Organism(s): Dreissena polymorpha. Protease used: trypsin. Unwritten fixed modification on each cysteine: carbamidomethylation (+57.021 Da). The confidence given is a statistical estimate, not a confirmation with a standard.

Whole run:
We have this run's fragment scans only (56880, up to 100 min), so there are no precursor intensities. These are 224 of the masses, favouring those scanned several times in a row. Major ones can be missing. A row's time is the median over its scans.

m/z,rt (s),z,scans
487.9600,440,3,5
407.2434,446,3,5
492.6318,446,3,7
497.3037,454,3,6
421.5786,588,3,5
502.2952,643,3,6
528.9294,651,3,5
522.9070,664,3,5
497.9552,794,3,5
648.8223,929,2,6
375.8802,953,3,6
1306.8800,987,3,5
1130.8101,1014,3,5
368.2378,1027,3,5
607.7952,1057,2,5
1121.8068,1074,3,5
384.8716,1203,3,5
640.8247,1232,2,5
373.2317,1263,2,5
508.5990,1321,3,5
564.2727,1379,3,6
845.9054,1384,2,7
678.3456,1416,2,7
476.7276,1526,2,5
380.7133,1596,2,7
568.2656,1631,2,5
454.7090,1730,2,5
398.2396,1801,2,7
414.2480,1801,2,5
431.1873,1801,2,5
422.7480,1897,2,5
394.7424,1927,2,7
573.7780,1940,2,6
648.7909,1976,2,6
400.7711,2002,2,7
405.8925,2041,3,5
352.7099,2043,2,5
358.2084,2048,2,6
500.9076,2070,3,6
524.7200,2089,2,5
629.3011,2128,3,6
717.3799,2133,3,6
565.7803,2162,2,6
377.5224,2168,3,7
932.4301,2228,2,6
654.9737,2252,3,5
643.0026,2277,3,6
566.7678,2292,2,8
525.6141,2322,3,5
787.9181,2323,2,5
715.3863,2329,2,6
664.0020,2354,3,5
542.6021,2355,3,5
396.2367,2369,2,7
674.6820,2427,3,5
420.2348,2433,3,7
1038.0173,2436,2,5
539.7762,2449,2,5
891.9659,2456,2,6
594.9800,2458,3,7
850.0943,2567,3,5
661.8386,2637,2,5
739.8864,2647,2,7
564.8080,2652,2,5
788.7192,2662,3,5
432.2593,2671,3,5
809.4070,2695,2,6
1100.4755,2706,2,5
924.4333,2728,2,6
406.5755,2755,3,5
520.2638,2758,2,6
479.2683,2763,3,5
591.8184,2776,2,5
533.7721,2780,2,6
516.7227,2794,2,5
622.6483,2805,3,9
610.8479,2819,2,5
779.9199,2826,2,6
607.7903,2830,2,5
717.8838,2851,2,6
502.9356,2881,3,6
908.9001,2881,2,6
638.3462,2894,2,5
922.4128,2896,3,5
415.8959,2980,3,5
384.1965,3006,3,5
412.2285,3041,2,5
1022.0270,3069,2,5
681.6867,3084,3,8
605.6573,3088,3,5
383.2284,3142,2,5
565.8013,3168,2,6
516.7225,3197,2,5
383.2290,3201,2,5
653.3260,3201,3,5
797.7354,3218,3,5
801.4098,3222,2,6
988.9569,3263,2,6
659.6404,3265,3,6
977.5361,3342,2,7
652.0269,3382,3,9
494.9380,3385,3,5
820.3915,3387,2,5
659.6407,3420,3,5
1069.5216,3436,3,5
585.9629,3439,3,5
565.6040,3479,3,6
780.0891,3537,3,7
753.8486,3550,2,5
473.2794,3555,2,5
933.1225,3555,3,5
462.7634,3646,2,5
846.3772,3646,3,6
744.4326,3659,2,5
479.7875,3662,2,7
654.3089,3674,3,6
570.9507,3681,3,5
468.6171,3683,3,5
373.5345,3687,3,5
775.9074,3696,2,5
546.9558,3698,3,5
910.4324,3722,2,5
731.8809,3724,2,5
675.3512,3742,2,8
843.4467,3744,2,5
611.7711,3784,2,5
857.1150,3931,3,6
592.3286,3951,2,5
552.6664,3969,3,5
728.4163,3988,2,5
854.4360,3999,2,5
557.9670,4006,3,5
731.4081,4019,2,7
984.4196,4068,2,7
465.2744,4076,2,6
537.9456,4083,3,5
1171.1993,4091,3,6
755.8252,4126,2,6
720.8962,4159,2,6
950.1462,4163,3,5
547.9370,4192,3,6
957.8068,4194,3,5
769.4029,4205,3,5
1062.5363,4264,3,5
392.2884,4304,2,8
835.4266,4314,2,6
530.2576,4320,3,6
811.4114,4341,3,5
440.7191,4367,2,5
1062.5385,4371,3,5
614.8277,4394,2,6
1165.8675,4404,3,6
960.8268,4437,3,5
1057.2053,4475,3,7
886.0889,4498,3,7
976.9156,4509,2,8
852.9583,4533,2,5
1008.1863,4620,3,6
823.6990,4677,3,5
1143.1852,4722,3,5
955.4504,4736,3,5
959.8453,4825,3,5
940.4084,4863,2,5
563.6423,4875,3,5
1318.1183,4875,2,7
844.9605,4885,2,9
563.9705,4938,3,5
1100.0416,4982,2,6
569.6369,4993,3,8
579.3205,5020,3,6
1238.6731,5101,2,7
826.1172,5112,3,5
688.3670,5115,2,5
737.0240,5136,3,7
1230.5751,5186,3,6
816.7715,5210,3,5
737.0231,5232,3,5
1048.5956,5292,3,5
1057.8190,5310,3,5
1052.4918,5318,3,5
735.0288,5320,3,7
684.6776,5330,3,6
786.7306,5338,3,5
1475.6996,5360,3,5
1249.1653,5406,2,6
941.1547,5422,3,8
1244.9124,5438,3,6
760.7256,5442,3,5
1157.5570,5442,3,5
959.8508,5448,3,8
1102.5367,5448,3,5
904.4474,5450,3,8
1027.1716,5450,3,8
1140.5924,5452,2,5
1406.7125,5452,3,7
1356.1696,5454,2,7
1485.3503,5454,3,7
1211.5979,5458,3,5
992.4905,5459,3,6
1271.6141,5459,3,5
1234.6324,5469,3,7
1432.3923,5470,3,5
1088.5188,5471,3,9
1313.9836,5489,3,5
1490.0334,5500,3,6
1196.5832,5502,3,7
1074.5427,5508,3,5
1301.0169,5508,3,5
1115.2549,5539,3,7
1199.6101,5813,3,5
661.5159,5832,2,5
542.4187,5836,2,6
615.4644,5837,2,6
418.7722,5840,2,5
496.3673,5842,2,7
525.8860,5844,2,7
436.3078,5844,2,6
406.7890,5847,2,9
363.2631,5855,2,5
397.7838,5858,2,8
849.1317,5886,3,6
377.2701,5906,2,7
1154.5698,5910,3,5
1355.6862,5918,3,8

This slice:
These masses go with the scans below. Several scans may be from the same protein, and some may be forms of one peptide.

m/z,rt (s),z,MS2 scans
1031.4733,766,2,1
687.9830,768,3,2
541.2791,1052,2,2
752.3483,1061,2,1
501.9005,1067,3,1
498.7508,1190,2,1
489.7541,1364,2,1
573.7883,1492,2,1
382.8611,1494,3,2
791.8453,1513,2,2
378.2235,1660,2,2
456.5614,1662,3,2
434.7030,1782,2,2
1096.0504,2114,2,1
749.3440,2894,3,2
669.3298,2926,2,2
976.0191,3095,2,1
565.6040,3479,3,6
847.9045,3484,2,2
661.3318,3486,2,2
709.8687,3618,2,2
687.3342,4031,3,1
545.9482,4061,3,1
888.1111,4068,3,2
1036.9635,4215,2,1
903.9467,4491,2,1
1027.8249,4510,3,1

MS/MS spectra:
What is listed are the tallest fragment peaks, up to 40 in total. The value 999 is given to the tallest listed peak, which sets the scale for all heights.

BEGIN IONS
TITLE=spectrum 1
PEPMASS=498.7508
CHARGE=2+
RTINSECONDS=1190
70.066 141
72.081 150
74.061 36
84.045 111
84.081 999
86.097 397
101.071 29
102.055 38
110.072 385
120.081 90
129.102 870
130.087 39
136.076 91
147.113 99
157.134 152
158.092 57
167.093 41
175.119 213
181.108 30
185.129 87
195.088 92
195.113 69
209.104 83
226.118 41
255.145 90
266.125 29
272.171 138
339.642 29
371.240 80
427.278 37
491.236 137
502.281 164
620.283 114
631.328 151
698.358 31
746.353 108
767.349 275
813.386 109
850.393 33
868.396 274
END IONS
Top hit: KTFEMANR, probability 99%
Protein: Class II aldolase/adducin N-terminal domain-containing protein (DPMN_165753, A0A9D4ITJ5)
Peak identities: 84.081 -> imm K-NH3; 767.349 -> y6; 868.396 -> y7; 175.119 -> y1; 491.236 -> y4; 620.283 -> y5; 84.045 -> imm E-H2O; 120.081 -> imm F; 158.092 -> y1-NH3; 102.055 -> imm E; 74.061 -> imm T; 850.393 -> y7-H2O

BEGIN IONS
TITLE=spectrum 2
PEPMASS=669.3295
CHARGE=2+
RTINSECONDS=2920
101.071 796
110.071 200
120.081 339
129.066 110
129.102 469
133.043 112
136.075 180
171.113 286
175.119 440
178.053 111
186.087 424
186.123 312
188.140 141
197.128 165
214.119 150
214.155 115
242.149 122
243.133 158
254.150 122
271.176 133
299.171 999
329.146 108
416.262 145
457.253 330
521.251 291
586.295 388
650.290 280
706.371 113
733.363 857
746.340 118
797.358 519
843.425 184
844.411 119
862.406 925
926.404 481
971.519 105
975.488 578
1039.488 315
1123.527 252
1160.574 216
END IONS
Top hit: IGQLEFEAQM[+15.9949]R, probability 99%
Protein: Class II aldolase/adducin N-terminal domain-containing protein (DPMN_165753, A0A9D4ITJ5)
Peak identities: 299.171 -> b3; 862.406 -> y7-CH4SO; 733.363 -> y6-CH4SO; 101.071 -> imm Q; 975.488 -> y8-CH4SO; 797.358 -> y6; 926.404 -> y7; 175.119 -> y1; 586.295 -> y5-CH4SO; 120.081 -> imm F; 457.253 -> y4-CH4SO; 1039.488 -> y8; 521.251 -> y4; 171.113 -> b2; 650.290 -> y5; 1160.574 -> y10-CH4SO; 271.176 -> a3; 329.146 -> EAQ internal

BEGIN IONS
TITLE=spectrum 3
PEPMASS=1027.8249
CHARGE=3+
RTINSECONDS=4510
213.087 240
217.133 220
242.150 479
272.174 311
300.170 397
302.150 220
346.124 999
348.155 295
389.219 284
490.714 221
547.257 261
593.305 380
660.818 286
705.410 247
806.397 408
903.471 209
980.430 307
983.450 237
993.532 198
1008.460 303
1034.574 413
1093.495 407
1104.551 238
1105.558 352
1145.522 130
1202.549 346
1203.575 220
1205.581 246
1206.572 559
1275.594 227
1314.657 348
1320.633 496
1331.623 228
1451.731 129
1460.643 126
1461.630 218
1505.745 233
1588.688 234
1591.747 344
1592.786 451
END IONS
Top hit: VSQDHEHFLINPFGM[+15.9949]N[+0.9840]YSEITASSLVK selected as M+1, probability 45%; else VSQDHEHFLINPFGM[+15.9949]NYSEITASSLVK selected as M+2, probability 10%; else other, probability 45%
A deamidated peptide is hard to tell from a heavier isotope of the unmodified one.
Protein: Class II aldolase/adducin N-terminal domain-containing protein (DPMN_165753, A0A9D4ITJ5), if the peptide is right
Peak identities (first sequence): 1206.572 -> b10; 1320.633 -> b11; 1034.574 -> y10; 1093.495 -> b9; 980.430 -> b8; 660.818 -> b11++; 547.257 -> b9++; 705.410 -> y7; 490.714 -> b8++; 302.150 -> PFG internal

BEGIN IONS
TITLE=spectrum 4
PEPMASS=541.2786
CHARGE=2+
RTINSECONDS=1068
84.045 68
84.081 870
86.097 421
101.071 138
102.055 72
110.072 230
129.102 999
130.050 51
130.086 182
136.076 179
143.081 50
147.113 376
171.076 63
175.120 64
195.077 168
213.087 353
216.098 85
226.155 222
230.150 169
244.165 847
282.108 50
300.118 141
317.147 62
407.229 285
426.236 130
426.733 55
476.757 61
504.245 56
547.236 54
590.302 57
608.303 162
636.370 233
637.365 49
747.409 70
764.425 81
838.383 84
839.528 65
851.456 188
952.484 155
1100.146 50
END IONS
Top hit: [+42.0106]-STSQTKYPK, probability 99%
Protein: Nucleoside phosphorylase domain-containing protein (DPMN_077983, A0A9D3YPN7)
Peak identities: 129.102 -> y1-H2O; 84.081 -> imm K-NH3; 244.165 -> y2; 147.113 -> y1; 213.087 -> b2-H2O; 407.229 -> y3; 636.370 -> y5; 226.155 -> y2-H2O; 851.456 -> y7; 130.086 -> y1-NH3; 136.076 -> imm Y; 230.150 -> TK internal; 300.118 -> b3-H2O; 101.071 -> imm Q; 426.236 -> y7++; 216.098 -> SQ internal; 838.383 -> b7; 764.425 -> y6; 102.055 -> a1; 747.409 -> y6-NH3; 84.045 -> imm Q-NH3; 317.147 -> TSQ internal; 476.757 -> y8++; 547.236 -> b5; 130.050 -> b1

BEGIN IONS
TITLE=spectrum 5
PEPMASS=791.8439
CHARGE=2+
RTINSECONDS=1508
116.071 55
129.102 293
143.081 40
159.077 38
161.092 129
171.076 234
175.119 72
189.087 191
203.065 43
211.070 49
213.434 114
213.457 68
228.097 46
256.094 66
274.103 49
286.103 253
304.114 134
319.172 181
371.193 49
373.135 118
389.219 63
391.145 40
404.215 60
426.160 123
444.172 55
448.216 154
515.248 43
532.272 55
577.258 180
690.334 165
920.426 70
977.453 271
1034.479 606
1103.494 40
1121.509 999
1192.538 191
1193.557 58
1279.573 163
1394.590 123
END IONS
Top hit: STDSASGGETLEESGR, probability 99%
Protein: Class II aldolase/adducin N-terminal domain-containing protein (DPMN_165753, A0A9D4ITJ5)
Peak identities: 1121.509 -> y11; 1034.479 -> y10; 977.453 -> y9; 286.103 -> b3-H2O; 171.076 -> b2-H2O; 189.087 -> b2; 1192.538 -> y12; 319.172 -> y3; 577.258 -> y5; 690.334 -> y6; 1279.573 -> y13; 448.216 -> y4; 304.114 -> b3; 161.092 -> a2; 1394.590 -> y14; 373.135 -> b4-H2O; 175.119 -> y1; 920.426 -> y8; 256.094 -> DSA-H2O internal; 444.172 -> b5-H2O; 274.103 -> DSA internal; 203.065 -> DS internal; 391.145 -> b4; 1103.494 -> y11-H2O; 159.077 -> SA internal

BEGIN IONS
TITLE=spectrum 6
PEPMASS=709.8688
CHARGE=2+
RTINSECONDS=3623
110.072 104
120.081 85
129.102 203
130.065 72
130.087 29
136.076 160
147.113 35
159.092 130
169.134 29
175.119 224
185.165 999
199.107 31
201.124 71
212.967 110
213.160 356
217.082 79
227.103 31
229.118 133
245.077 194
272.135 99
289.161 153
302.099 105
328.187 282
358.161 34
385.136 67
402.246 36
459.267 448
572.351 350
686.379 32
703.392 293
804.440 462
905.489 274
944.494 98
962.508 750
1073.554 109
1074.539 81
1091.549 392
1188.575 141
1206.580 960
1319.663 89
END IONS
Top hit: VLDEGTTMLGINR, probability 99%
Protein: Class II aldolase/adducin N-terminal domain-containing protein (DPMN_165753, A0A9D4ITJ5)
Peak identities: 185.165 -> a2; 1206.580 -> y11; 962.508 -> y9; 804.440 -> y7; 459.267 -> y4; 1091.549 -> y10; 213.160 -> b2; 572.351 -> y5; 703.392 -> y6; 328.187 -> b3; 905.489 -> y8; 175.119 -> y1; 245.077 -> DE internal; 289.161 -> y2; 1188.575 -> y11-H2O; 229.118 -> LD internal; 302.099 -> DEG internal; 272.135 -> y2-NH3; 944.494 -> y9-H2O; 1319.663 -> y12; 217.082 -> DE-CO internal; 201.124 -> LD-CO internal; 402.246 -> y3; 358.161 -> LDE internal

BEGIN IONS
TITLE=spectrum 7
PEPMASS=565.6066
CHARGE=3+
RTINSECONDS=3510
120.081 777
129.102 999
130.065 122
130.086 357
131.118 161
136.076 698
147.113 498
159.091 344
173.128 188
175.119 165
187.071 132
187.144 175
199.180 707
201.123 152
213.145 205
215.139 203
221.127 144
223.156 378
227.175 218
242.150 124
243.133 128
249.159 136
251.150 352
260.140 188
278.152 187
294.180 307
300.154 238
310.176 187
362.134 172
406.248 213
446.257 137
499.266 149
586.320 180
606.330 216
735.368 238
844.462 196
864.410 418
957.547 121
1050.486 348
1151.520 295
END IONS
Top hit: ILEGMTWEEAEKMK, probability 99%
Protein: Class II aldolase/adducin N-terminal domain-containing protein (DPMN_165753, A0A9D4ITJ5)
Peak identities: 129.102 -> y1-H2O; 199.180 -> a2; 147.113 -> y1; 864.410 -> y7; 130.086 -> y1-NH3; 1050.486 -> y8; 159.091 -> imm W; 300.154 -> LEG internal; 735.368 -> y6; 227.175 -> b2; 606.330 -> y5; 406.248 -> y3; 260.140 -> y2-H2O; 278.152 -> y2

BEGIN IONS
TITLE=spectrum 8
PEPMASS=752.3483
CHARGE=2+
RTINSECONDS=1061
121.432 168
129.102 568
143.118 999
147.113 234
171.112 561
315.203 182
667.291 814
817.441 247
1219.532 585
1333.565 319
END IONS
Top hit: AVNGDDDQMRSPAK, probability 90%
Protein: Class II aldolase/adducin N-terminal domain-containing protein (DPMN_165753, A0A9D4ITJ5)
Peak identities: 143.118 -> a2; 667.291 -> y12++; 1219.532 -> y11; 129.102 -> y1-H2O; 171.112 -> b2; 1333.565 -> y12; 817.441 -> y7; 147.113 -> y1; 315.203 -> y3

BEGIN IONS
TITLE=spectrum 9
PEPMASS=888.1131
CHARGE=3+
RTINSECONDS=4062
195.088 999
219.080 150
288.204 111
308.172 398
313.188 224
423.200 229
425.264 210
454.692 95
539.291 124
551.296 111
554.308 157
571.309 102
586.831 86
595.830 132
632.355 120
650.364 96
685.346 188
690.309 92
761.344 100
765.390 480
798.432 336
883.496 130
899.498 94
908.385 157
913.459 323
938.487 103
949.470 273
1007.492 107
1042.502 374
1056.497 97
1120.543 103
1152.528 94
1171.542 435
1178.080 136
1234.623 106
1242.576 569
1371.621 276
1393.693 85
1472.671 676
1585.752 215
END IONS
Top hit: no confident match

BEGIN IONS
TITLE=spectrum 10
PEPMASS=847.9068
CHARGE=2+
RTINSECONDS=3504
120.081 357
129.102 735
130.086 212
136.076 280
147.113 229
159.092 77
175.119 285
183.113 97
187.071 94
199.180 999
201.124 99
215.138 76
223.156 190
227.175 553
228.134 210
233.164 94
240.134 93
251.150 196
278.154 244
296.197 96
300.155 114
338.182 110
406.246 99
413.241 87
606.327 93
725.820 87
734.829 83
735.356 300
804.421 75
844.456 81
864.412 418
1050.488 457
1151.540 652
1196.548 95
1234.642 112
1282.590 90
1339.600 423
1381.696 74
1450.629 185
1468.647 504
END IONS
The same neutral mass as scan 7, at another charge and at about the same time. Recurring here: that scan's b2, y1, y2, y3, y5, y7 and y8.
Top hit: ILEGMTWEEAEKMK, probability 99%
Protein: Class II aldolase/adducin N-terminal domain-containing protein (DPMN_165753, A0A9D4ITJ5)
Peak identities: 199.180 -> a2; 129.102 -> y1-H2O; 1151.540 -> y9; 227.175 -> b2; 1468.647 -> y12; 1050.488 -> y8; 1339.600 -> y11; 864.412 -> y7; 278.154 -> y2; 147.113 -> y1; 130.086 -> y1-NH3; 1450.629 -> y12-H2O; 300.155 -> LEG internal; 406.246 -> y3; 187.071 -> EG internal; 606.327 -> y5; 1282.590 -> y10; 725.820 -> y12-H2O++; 413.241 -> b4; 734.829 -> y12++; 159.092 -> imm W

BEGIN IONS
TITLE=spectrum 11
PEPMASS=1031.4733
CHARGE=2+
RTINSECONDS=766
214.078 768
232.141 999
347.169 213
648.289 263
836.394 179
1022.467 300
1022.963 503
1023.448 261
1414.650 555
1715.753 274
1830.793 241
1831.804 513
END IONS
Top hit: VQHRGEESHPAADVSDDGR, probability 60%; else other, probability 40%
Protein: Class II aldolase/adducin N-terminal domain-containing protein (DPMN_165753, A0A9D4ITJ5), if the peptide is right
Peak identities: 232.141 -> y2; 1414.650 -> b13; 1831.804 -> b17 13C; 1022.963 -> prec-NH3++; 1022.467 -> prec-H2O++; 1715.753 -> b16; 648.289 -> y6; 1830.793 -> b17; 347.169 -> y3; 836.394 -> b7

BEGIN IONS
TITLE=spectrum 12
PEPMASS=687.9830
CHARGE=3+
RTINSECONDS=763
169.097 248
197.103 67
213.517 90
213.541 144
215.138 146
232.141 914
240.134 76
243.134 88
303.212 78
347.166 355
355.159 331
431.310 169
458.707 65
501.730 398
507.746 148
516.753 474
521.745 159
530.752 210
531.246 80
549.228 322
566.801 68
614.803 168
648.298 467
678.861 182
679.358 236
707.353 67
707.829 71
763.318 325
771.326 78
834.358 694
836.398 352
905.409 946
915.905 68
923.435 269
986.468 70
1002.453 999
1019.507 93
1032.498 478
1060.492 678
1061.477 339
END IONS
Top hit: VQHRGEESHPAADVSDDGR, probability 99%
Protein: Class II aldolase/adducin N-terminal domain-containing protein (DPMN_165753, A0A9D4ITJ5)
Peak identities: 1002.453 -> y10; 905.409 -> y9; 232.141 -> y2; 834.358 -> y8; 1060.492 -> b9; 1032.498 -> a9; 648.298 -> y6; 501.730 -> y10++; 347.166 -> y3; 836.398 -> b7; 763.318 -> y7; 549.228 -> y5; 923.435 -> b8; 169.097 -> PA internal; 530.752 -> b9++; 614.803 -> b11++; 521.745 -> b9-H2O++; 771.326 -> y15++; 240.134 -> PAA internal; 707.829 -> b13++; 915.905 -> b17++; 707.353 -> b6

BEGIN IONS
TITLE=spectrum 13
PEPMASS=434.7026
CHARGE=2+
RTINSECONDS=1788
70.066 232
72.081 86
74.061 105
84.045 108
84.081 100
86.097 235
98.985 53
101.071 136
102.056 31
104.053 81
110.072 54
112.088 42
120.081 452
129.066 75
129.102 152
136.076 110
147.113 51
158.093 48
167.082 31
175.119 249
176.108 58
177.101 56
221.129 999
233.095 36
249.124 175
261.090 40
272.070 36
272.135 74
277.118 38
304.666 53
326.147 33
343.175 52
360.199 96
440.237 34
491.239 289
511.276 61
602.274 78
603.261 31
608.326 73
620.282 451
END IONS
Compared with scan 1, this peptide measures about 128.10 Da lighter. Recurring here: that scan's y1, y4 and y5.
Top hit: TFEMANR, probability 99%
Protein: Class II aldolase/adducin N-terminal domain-containing protein (DPMN_165753, A0A9D4ITJ5)
Peak identities: 221.129 -> a2; 120.081 -> imm F; 620.282 -> y5; 491.239 -> y4; 175.119 -> y1; 249.124 -> b2; 84.045 -> imm E-H2O; 74.061 -> a1; 360.199 -> y3; 104.053 -> imm M; 602.274 -> y5-H2O; 272.135 -> y2-NH3; 343.175 -> y3-NH3; 158.093 -> y1-NH3; 112.088 -> imm R-NH3; 261.090 -> EM internal; 277.118 -> FE internal; 233.095 -> EM-CO internal; 102.056 -> imm E; 603.261 -> y5-NH3

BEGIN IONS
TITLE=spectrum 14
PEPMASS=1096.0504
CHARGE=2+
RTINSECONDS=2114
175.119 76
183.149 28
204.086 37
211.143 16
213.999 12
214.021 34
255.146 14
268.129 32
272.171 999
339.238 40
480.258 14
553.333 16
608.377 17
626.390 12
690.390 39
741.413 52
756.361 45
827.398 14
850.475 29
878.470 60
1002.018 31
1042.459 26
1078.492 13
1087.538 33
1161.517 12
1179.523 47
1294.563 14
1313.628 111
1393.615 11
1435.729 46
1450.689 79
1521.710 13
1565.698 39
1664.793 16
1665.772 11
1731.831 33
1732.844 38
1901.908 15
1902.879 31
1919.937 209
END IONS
Top hit: STPIKVDHPNQFAPQGSDPR, probability 90%
Protein: Class II aldolase/adducin N-terminal domain-containing protein (DPMN_165753, A0A9D4ITJ5)
Peak identities: 272.171 -> y2; 1919.937 -> b18; 1313.628 -> y12; 1450.689 -> y13; 175.119 -> y1; 878.470 -> b8; 741.413 -> b7; 1435.729 -> b13; 756.361 -> y7; 339.238 -> PIK internal; 690.390 -> PIKVDH internal; 1565.698 -> y14; 1087.538 -> prec-NH3++; 268.129 -> b3-H2O; 1002.018 -> y18++; 1902.879 -> b18-NH3; 850.475 -> a8; 183.149 -> PI-CO internal; 608.377 -> b6-H2O; 211.143 -> PI internal; 1664.793 -> y15; 553.333 -> PIKVD internal; 1901.908 -> b18-H2O; 827.398 -> y8; 480.258 -> KVDH internal; 255.146 -> y2-NH3; 626.390 -> b6

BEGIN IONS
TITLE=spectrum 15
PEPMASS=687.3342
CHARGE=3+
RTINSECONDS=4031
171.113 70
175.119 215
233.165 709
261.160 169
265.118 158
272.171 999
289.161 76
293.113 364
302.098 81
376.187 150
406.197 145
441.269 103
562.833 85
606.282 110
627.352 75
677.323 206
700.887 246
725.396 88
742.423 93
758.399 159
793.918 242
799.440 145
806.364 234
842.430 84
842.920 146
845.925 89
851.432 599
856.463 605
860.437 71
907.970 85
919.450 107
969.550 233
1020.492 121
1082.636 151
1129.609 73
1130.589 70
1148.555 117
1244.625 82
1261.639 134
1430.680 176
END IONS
Top hit: FLDADFEKDISGRIT[+79.9663]PR, probability 80%; else FLDADFEKDIS[+79.9663]GRITPR, probability 15%
Same sequence; the site is what is uncertain.
Protein: Nucleoside phosphorylase domain-containing protein (DPMN_077983, A0A9D3YPN7)
Peak identities (first sequence): 272.171 -> y2; 233.165 -> a2; 851.432 -> y15-H3PO4++; 700.887 -> y12-H3PO4++; 793.918 -> y14-H3PO4++; 175.119 -> y1; 261.160 -> b2; 758.399 -> y13-H3PO4++; 376.187 -> b3; 441.269 -> y8-H3PO4++; 845.925 -> b15-H3PO4++; 562.833 -> y10-H3PO4++; 907.970 -> y16-H3PO4++; 302.098 -> DAD internal; 627.352 -> y11-H3PO4++

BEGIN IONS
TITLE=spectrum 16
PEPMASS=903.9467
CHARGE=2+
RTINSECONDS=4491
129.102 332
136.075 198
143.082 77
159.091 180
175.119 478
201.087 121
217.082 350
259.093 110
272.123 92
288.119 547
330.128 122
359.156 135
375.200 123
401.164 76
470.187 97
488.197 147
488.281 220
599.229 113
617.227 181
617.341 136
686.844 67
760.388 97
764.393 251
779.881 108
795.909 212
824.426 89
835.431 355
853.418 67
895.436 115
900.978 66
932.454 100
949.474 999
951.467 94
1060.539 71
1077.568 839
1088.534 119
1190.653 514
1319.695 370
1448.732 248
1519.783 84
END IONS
Top hit: TDAAEELKNAFELAER, probability 99%
Protein: Programmed cell death protein 10 dimerisation domain-containing protein (DPMN_135116, A0A9D4G1A0)
Peak identities: 949.474 -> y8; 1077.568 -> y9; 288.119 -> b3; 1190.653 -> y10; 175.119 -> y1; 1319.695 -> y11; 835.431 -> y7; 217.082 -> b2; 764.393 -> y6; 1448.732 -> y12; 488.281 -> y4; 795.909 -> y14++; 488.197 -> b5; 359.156 -> b4; 375.200 -> y3; 330.128 -> AEE internal; 201.087 -> AE internal; 895.436 -> prec-NH3++; 599.229 -> b6-H2O; 259.093 -> EE internal; 932.454 -> y8-NH3; 760.388 -> y13++; 470.187 -> b5-H2O; 272.123 -> AAE internal; 1519.783 -> y13; 143.082 -> AA internal; 401.164 -> AAEE internal; 1060.539 -> y9-NH3; 853.418 -> y15++

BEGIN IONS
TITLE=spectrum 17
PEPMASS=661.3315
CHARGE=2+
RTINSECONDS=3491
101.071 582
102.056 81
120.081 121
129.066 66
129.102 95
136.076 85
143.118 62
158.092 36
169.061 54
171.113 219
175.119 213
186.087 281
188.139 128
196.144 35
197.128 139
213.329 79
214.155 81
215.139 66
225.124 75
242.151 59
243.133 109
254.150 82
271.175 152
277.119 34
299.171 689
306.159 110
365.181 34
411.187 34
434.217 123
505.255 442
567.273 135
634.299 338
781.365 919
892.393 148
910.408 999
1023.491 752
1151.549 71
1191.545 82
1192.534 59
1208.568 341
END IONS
Against scan 2, this peptide measures about 16.00 Da lighter. The peaks in common include scan 2's b2, b3 and y1. Shifted by that mass: that scan's y4 to 505.255, y5 to 634.299, y6 to 781.365, y7 to 910.408, y8 to 1023.491.
Top hit: IGQLEFEAQMR, probability 99%
Protein: Class II aldolase/adducin N-terminal domain-containing protein (DPMN_165753, A0A9D4ITJ5)
Peak identities: 910.408 -> y7; 781.365 -> y6; 1023.491 -> y8; 299.171 -> b3; 101.071 -> imm Q; 505.255 -> y4; 1208.568 -> y10; 634.299 -> y5; 186.087 -> GQ internal; 171.113 -> b2; 175.119 -> y1; 271.175 -> a3; 892.393 -> y7-H2O; 567.273 -> y9-H2O++; 434.217 -> y3; 120.081 -> imm F; 306.159 -> y2; 243.133 -> LE internal; 1191.545 -> y10-NH3; 102.056 -> imm E; 214.155 -> QL-CO internal; 225.124 -> LE-H2O internal; 1151.549 -> y9; 215.139 -> LE-CO internal; 143.118 -> a2; 242.151 -> QL internal; 158.092 -> y1-NH3; 277.119 -> EF internal

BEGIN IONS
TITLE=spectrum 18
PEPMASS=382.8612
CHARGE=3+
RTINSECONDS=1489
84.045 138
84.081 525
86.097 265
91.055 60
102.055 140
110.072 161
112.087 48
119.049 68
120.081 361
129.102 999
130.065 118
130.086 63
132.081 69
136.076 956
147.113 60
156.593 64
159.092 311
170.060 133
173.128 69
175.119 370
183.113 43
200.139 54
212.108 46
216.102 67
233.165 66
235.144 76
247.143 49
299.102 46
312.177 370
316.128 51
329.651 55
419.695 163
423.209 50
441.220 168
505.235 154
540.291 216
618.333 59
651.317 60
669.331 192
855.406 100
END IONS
Top hit: YKWEVEHR, probability 98%
Protein: Class II aldolase/adducin N-terminal domain-containing protein (DPMN_165753, A0A9D4ITJ5)
Peak identities: 136.076 -> imm Y; 84.081 -> imm K-NH3; 312.177 -> y2; 175.119 -> y1; 159.092 -> imm W; 540.291 -> y4; 669.331 -> y5; 441.220 -> y3; 419.695 -> y6-NH3++; 110.072 -> imm H; 102.055 -> imm E; 84.045 -> imm E-H2O; 855.406 -> y6; 156.593 -> y2++; 651.317 -> y5-H2O; 316.128 -> WE internal; 423.209 -> y3-H2O; 112.087 -> imm R-NH3; 212.108 -> y3-H2O++

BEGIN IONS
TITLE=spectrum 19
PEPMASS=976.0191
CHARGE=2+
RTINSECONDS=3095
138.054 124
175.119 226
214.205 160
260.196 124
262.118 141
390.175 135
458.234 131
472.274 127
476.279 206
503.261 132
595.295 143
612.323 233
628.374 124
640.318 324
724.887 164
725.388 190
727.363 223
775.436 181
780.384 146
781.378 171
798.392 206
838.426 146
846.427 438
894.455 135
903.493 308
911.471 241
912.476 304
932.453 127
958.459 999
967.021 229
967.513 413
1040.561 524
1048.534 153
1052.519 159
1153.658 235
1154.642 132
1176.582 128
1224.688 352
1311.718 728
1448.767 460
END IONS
Top hit: AGFNLHSAIHQFRPDIK, probability 99%
Protein: Class II aldolase/adducin N-terminal domain-containing protein (DPMN_165753, A0A9D4ITJ5)
Peak identities: 1311.718 -> y11; 1040.561 -> y8; 1448.767 -> y12; 846.427 -> b15++; 967.513 -> prec-NH3++; 1224.688 -> y10; 640.318 -> b6; 903.493 -> y7; 911.471 -> b9; 1153.658 -> y9; 612.323 -> a6; 967.021 -> prec-H2O++; 727.363 -> b7; 798.392 -> b8; 725.388 -> y12++ 13C; 775.436 -> y6; 781.378 -> b8-NH3; 724.887 -> y12++; 1048.534 -> b10; 780.384 -> b8-H2O; 262.118 -> FN internal; 894.455 -> b9-NH3; 390.175 -> b4; 503.261 -> b5; 1176.582 -> b11; 472.274 -> y4; 260.196 -> y2; 628.374 -> y5

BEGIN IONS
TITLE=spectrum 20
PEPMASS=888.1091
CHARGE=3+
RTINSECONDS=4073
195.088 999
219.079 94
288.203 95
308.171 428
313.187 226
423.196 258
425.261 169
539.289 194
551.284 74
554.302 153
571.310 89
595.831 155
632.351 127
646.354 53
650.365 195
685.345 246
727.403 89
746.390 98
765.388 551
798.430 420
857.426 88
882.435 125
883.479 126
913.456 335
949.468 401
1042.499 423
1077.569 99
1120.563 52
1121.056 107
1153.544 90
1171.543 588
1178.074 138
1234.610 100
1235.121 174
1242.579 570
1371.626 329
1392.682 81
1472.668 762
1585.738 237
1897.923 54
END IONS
Top hit: not identified

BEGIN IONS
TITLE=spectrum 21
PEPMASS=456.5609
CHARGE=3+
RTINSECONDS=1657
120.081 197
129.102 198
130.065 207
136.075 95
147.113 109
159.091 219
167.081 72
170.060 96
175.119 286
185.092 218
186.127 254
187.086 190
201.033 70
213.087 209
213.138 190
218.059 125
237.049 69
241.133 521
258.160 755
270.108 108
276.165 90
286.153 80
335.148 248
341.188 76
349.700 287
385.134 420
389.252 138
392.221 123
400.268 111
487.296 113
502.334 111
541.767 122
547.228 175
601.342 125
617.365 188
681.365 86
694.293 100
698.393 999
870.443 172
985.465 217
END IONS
Top hit: WVPDGDPNSPKR, probability 99%
Protein: Class II aldolase/adducin N-terminal domain-containing protein (DPMN_165753, A0A9D4ITJ5)
Peak identities: 698.393 -> y6; 258.160 -> a2; 385.134 -> PDGD internal; 349.700 -> y6++; 175.119 -> y1; 159.091 -> imm W; 185.092 -> SP internal; 985.465 -> y9; 213.087 -> PD internal; 870.443 -> y8; 601.342 -> y5; 541.767 -> y10++; 487.296 -> y4; 400.268 -> y3; 270.108 -> PDG internal; 681.365 -> y6-NH3; 286.153 -> b2; 341.188 -> y6-NH3++; 167.081 -> SP-H2O internal

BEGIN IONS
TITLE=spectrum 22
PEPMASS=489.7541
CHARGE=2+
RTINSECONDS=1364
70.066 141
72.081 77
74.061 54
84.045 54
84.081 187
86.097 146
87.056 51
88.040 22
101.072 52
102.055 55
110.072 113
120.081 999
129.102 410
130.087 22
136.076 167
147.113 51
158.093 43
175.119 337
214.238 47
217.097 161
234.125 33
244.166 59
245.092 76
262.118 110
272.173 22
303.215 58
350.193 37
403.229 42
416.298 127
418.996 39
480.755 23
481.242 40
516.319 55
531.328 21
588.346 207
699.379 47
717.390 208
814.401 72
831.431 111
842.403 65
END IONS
Top hit: FNEGDIKR, probability 99%
Protein: Programmed cell death protein 10 dimerisation domain-containing protein (DPMN_135116, A0A9D4G1A0)
Peak identities: 120.081 -> imm F; 175.119 -> y1; 717.390 -> y6; 588.346 -> y5; 84.081 -> imm K-NH3; 86.097 -> imm L/I; 416.298 -> y3; 831.431 -> y7; 262.118 -> b2; 245.092 -> b2-NH3; 814.401 -> y7-NH3; 303.215 -> y2; 102.055 -> imm E; 84.045 -> imm E-H2O; 87.056 -> imm N; 699.379 -> y6-H2O; 158.093 -> y1-NH3; 481.242 -> prec-NH3++; 350.193 -> y6-H2O++; 234.125 -> a2; 88.040 -> imm D; 531.328 -> y4

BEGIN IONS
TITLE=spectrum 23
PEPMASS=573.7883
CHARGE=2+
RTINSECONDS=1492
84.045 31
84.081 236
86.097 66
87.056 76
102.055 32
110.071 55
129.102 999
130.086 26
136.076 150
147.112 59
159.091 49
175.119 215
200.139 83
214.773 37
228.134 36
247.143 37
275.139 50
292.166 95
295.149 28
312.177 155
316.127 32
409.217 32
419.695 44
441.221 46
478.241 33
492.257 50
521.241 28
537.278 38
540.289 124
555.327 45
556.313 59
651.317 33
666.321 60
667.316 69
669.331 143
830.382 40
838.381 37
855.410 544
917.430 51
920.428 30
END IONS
The same neutral mass as scan 18, at another charge and at about the same time. Recurring here: scan 18's y1, y2, y3, y4, y5 and y6.
Top hit: YKWEVEHR, probability 99%
Protein: Class II aldolase/adducin N-terminal domain-containing protein (DPMN_165753, A0A9D4ITJ5)
Peak identities: 855.410 -> y6; 84.081 -> imm K-NH3; 175.119 -> y1; 312.177 -> y2; 136.076 -> imm Y; 669.331 -> y5; 540.289 -> y4; 292.166 -> b2; 110.071 -> imm H; 275.139 -> b2-NH3; 492.257 -> y7++; 159.091 -> imm W; 441.221 -> y3; 419.695 -> y6-NH3++; 838.381 -> y6-NH3; 478.241 -> b3; 651.317 -> y5-H2O; 102.055 -> imm E; 84.045 -> imm E-H2O; 295.149 -> y2-NH3
Further peaks fit a co-eluting peptide: GGNSYEQAYR, charge 2, m/z 572.75; its peaks: 316.127 -> b4; 409.217 -> y3; 537.278 -> y4; 666.321 -> y5

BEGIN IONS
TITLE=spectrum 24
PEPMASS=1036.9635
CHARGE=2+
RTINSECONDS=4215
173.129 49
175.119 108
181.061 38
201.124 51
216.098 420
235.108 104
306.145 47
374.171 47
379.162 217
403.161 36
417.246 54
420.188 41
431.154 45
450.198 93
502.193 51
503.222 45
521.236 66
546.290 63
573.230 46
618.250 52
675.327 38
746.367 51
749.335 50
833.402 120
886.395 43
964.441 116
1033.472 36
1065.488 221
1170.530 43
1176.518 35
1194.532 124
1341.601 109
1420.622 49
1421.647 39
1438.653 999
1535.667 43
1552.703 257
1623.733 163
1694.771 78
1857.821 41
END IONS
Top hit: SQYAANPFETMSAEEIER, probability 99%
Protein: Class II aldolase/adducin N-terminal domain-containing protein (DPMN_165753, A0A9D4ITJ5)
Peak identities: 1438.653 -> y12; 216.098 -> b2; 1552.703 -> y13; 1065.488 -> y9; 379.162 -> b3; 1623.733 -> y14; 1194.532 -> y10; 833.402 -> y7; 964.441 -> y8; 1341.601 -> y11; 175.119 -> y1; 235.108 -> YA internal; 450.198 -> b4; 1694.771 -> y15; 521.236 -> b5; 546.290 -> y4; 417.246 -> y3; 618.250 -> b6-NH3; 746.367 -> y6; 306.145 -> YAA internal; 374.171 -> PFE internal; 503.222 -> b5-H2O; 1535.667 -> y13-NH3; 1857.821 -> y16; 420.188 -> YAAN internal; 675.327 -> y5; 1176.518 -> y10-H2O

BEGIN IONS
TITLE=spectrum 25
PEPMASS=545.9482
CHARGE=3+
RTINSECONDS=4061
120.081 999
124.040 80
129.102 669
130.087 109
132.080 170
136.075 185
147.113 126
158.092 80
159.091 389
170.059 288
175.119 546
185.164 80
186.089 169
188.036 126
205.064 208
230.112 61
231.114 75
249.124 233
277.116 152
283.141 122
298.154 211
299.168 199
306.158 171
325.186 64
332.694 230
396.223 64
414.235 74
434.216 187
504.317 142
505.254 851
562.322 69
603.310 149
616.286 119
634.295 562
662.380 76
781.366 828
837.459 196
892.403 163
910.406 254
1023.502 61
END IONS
Compared with scan 17, the neutral mass is about 314.17 Da heavier. The peaks in common include that scan's y1, y2, y3, y4, y5, y6 and y7.
Top hit: WKIGQLEFEAQMR, probability 99%
Protein: Class II aldolase/adducin N-terminal domain-containing protein (DPMN_165753, A0A9D4ITJ5)
Peak identities: 120.081 -> imm F; 505.254 -> y4; 781.366 -> y6; 634.295 -> y5; 175.119 -> y1; 159.091 -> imm W; 910.406 -> y7; 249.124 -> EF-CO internal; 298.154 -> b2-NH3; 299.168 -> IGQ internal; 837.459 -> b7-H2O; 434.216 -> y3; 306.158 -> y2; 186.089 -> GQ internal; 892.403 -> y7-H2O; 277.116 -> EF internal; 616.286 -> y5-H2O; 158.092 -> b2++

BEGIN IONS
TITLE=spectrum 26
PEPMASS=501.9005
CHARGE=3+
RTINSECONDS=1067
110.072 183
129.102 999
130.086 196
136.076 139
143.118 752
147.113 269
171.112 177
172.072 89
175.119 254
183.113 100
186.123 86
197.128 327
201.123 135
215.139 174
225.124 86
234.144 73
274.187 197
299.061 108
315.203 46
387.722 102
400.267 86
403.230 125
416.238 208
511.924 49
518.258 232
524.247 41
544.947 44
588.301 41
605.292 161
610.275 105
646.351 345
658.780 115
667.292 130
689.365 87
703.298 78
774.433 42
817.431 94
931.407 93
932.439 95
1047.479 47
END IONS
The same neutral mass as scan 8, at another charge and at about the same time. The peaks in common include scan 8's b2, y1, y3, y7 and y12++.
Top hit: AVNGDDDQMRSPAK, probability 99%
Protein: Class II aldolase/adducin N-terminal domain-containing protein (DPMN_165753, A0A9D4ITJ5)
Peak identities: 129.102 -> y1-H2O; 143.118 -> a2; 147.113 -> y1; 130.086 -> y1-NH3; 171.112 -> b2; 201.123 -> y2-NH3; 667.292 -> y12++; 658.780 -> y12-NH3++; 610.275 -> y11++; 817.431 -> y7; 689.365 -> y6; 1047.479 -> y9; 315.203 -> y3; 524.247 -> y9++

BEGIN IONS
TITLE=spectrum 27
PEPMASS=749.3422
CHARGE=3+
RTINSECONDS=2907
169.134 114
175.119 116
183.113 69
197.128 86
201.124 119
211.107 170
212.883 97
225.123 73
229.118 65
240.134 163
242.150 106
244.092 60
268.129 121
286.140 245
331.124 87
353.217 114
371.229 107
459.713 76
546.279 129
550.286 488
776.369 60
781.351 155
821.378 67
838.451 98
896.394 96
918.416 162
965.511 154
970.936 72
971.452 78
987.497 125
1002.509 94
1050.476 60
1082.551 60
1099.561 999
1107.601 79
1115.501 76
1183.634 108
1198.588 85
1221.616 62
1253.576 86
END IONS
Top hit: LQSDQISASHEM[+15.9949]LEDWQGR, probability 90%
Protein: Nucleoside phosphorylase domain-containing protein (DPMN_077983, A0A9D3YPN7)
Peak identities: 546.279 -> y4; 175.119 -> y1; 242.150 -> b2; 225.123 -> b2-NH3; 1050.476 -> y8

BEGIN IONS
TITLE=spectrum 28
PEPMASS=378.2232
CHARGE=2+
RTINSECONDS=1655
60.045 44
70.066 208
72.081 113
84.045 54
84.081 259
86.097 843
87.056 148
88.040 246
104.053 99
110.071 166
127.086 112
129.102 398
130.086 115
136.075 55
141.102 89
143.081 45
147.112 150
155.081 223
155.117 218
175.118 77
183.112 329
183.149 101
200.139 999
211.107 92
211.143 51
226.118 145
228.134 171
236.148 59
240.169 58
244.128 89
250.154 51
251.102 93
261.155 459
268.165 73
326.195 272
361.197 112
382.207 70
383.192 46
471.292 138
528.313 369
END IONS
Top hit: NLGPINK, probability 98%
Protein: Class II aldolase/adducin N-terminal domain-containing protein (DPMN_165753, A0A9D4ITJ5)
Peak identities: 200.139 -> a2; 86.097 -> imm L/I; 261.155 -> y2; 129.102 -> y1-H2O; 528.313 -> y5; 84.081 -> imm K-NH3; 155.081 -> GP internal; 70.066 -> imm P; 228.134 -> b2; 147.112 -> y1; 87.056 -> a1; 471.292 -> y4; 130.086 -> y1-NH3; 127.086 -> GP-CO internal; 183.149 -> PI-CO internal; 211.107 -> b2-NH3; 244.128 -> y2-NH3; 268.165 -> LGP internal; 382.207 -> b4; 236.148 -> y4++; 211.143 -> PI internal

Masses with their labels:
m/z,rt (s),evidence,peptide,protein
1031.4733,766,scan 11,VQHRGEESHPAADVSDDGR (uncertain),"Class II aldolase/adducin N-terminal domain-containing protein (A0A9D4ITJ5), if the peptide is right"
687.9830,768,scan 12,VQHRGEESHPAADVSDDGR,Class II aldolase/adducin N-terminal domain-containing protein (A0A9D4ITJ5)
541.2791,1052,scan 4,[+42.0106]-STSQTKYPK,Nucleoside phosphorylase domain-containing protein (A0A9D3YPN7)
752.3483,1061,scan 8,AVNGDDDQMRSPAK,Class II aldolase/adducin N-terminal domain-containing protein (A0A9D4ITJ5)
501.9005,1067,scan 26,AVNGDDDQMRSPAK,Class II aldolase/adducin N-terminal domain-containing protein (A0A9D4ITJ5)
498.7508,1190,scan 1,KTFEMANR,Class II aldolase/adducin N-terminal domain-containing protein (A0A9D4ITJ5)
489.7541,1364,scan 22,FNEGDIKR,Programmed cell death protein 10 dimerisation domain-containing protein (A0A9D4G1A0)
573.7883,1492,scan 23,YKWEVEHR,Class II aldolase/adducin N-terminal domain-containing protein (A0A9D4ITJ5)
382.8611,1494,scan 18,YKWEVEHR,Class II aldolase/adducin N-terminal domain-containing protein (A0A9D4ITJ5)
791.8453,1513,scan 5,STDSASGGETLEESGR,Class II aldolase/adducin N-terminal domain-containing protein (A0A9D4ITJ5)
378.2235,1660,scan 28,NLGPINK,Class II aldolase/adducin N-terminal domain-containing protein (A0A9D4ITJ5)
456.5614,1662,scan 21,WVPDGDPNSPKR,Class II aldolase/adducin N-terminal domain-containing protein (A0A9D4ITJ5)
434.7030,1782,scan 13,TFEMANR,Class II aldolase/adducin N-terminal domain-containing protein (A0A9D4ITJ5)
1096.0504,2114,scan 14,STPIKVDHPNQFAPQGSDPR,Class II aldolase/adducin N-terminal domain-containing protein (A0A9D4ITJ5)
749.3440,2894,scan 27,LQSDQISASHEM[+15.9949]LEDWQGR,Nucleoside phosphorylase domain-containing protein (A0A9D3YPN7)
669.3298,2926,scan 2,IGQLEFEAQM[+15.9949]R,Class II aldolase/adducin N-terminal domain-containing protein (A0A9D4ITJ5)
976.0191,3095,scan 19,AGFNLHSAIHQFRPDIK,Class II aldolase/adducin N-terminal domain-containing protein (A0A9D4ITJ5)
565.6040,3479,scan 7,ILEGMTWEEAEKMK,Class II aldolase/adducin N-terminal domain-containing protein (A0A9D4ITJ5)
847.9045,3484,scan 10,ILEGMTWEEAEKMK,Class II aldolase/adducin N-terminal domain-containing protein (A0A9D4ITJ5)
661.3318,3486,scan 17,IGQLEFEAQMR,Class II aldolase/adducin N-terminal domain-containing protein (A0A9D4ITJ5)
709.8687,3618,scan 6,VLDEGTTMLGINR,Class II aldolase/adducin N-terminal domain-containing protein (A0A9D4ITJ5)
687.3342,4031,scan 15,FLDADFEKDISGRIT[+79.9663]PR (site uncertain),Nucleoside phosphorylase domain-containing protein (A0A9D3YPN7)
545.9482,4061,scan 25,WKIGQLEFEAQMR,Class II aldolase/adducin N-terminal domain-containing protein (A0A9D4ITJ5)
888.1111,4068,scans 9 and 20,unknown,-
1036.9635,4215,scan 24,SQYAANPFETMSAEEIER,Class II aldolase/adducin N-terminal domain-containing protein (A0A9D4ITJ5)
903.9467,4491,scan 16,TDAAEELKNAFELAER,Programmed cell death protein 10 dimerisation domain-containing protein (A0A9D4G1A0)
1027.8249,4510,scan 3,VSQDHEHFLINPFGM[+15.9949]N[+0.9840]YSEITASSLVK selected as M+1 (only a guess),"Class II aldolase/adducin N-terminal domain-containing protein (A0A9D4ITJ5), if the peptide is right"

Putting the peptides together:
- Scans 1, 2, 5, 6, 7, 8, 10, 12, 13, 14, 17, 18, 19, 21, 23, 24, 25, 26 and 28: 15 peptides of Class II aldolase/adducin N-terminal domain-containing protein (DPMN_165753, A0A9D4ITJ5). These scans cover residues 36-65, 119-125, 179-186, 198-210, 308-339, 365-378, 420-445, 477-495, 599-612 and 618-633 of its 685 residues. Scans 3 and 11 may belong here too.
- Scans 4, 15 and 27: 3 peptides of Nucleoside phosphorylase domain-containing protein (DPMN_077983, A0A9D3YPN7). These scans cover residues 2-27 and 289-307 of its 323 residues.
- Scans 16 and 22: 2 peptides of Programmed cell death protein 10 dimerisation domain-containing protein (DPMN_135116, A0A9D4G1A0). These scans cover residues 70-85 and 107-114 of its 123 residues.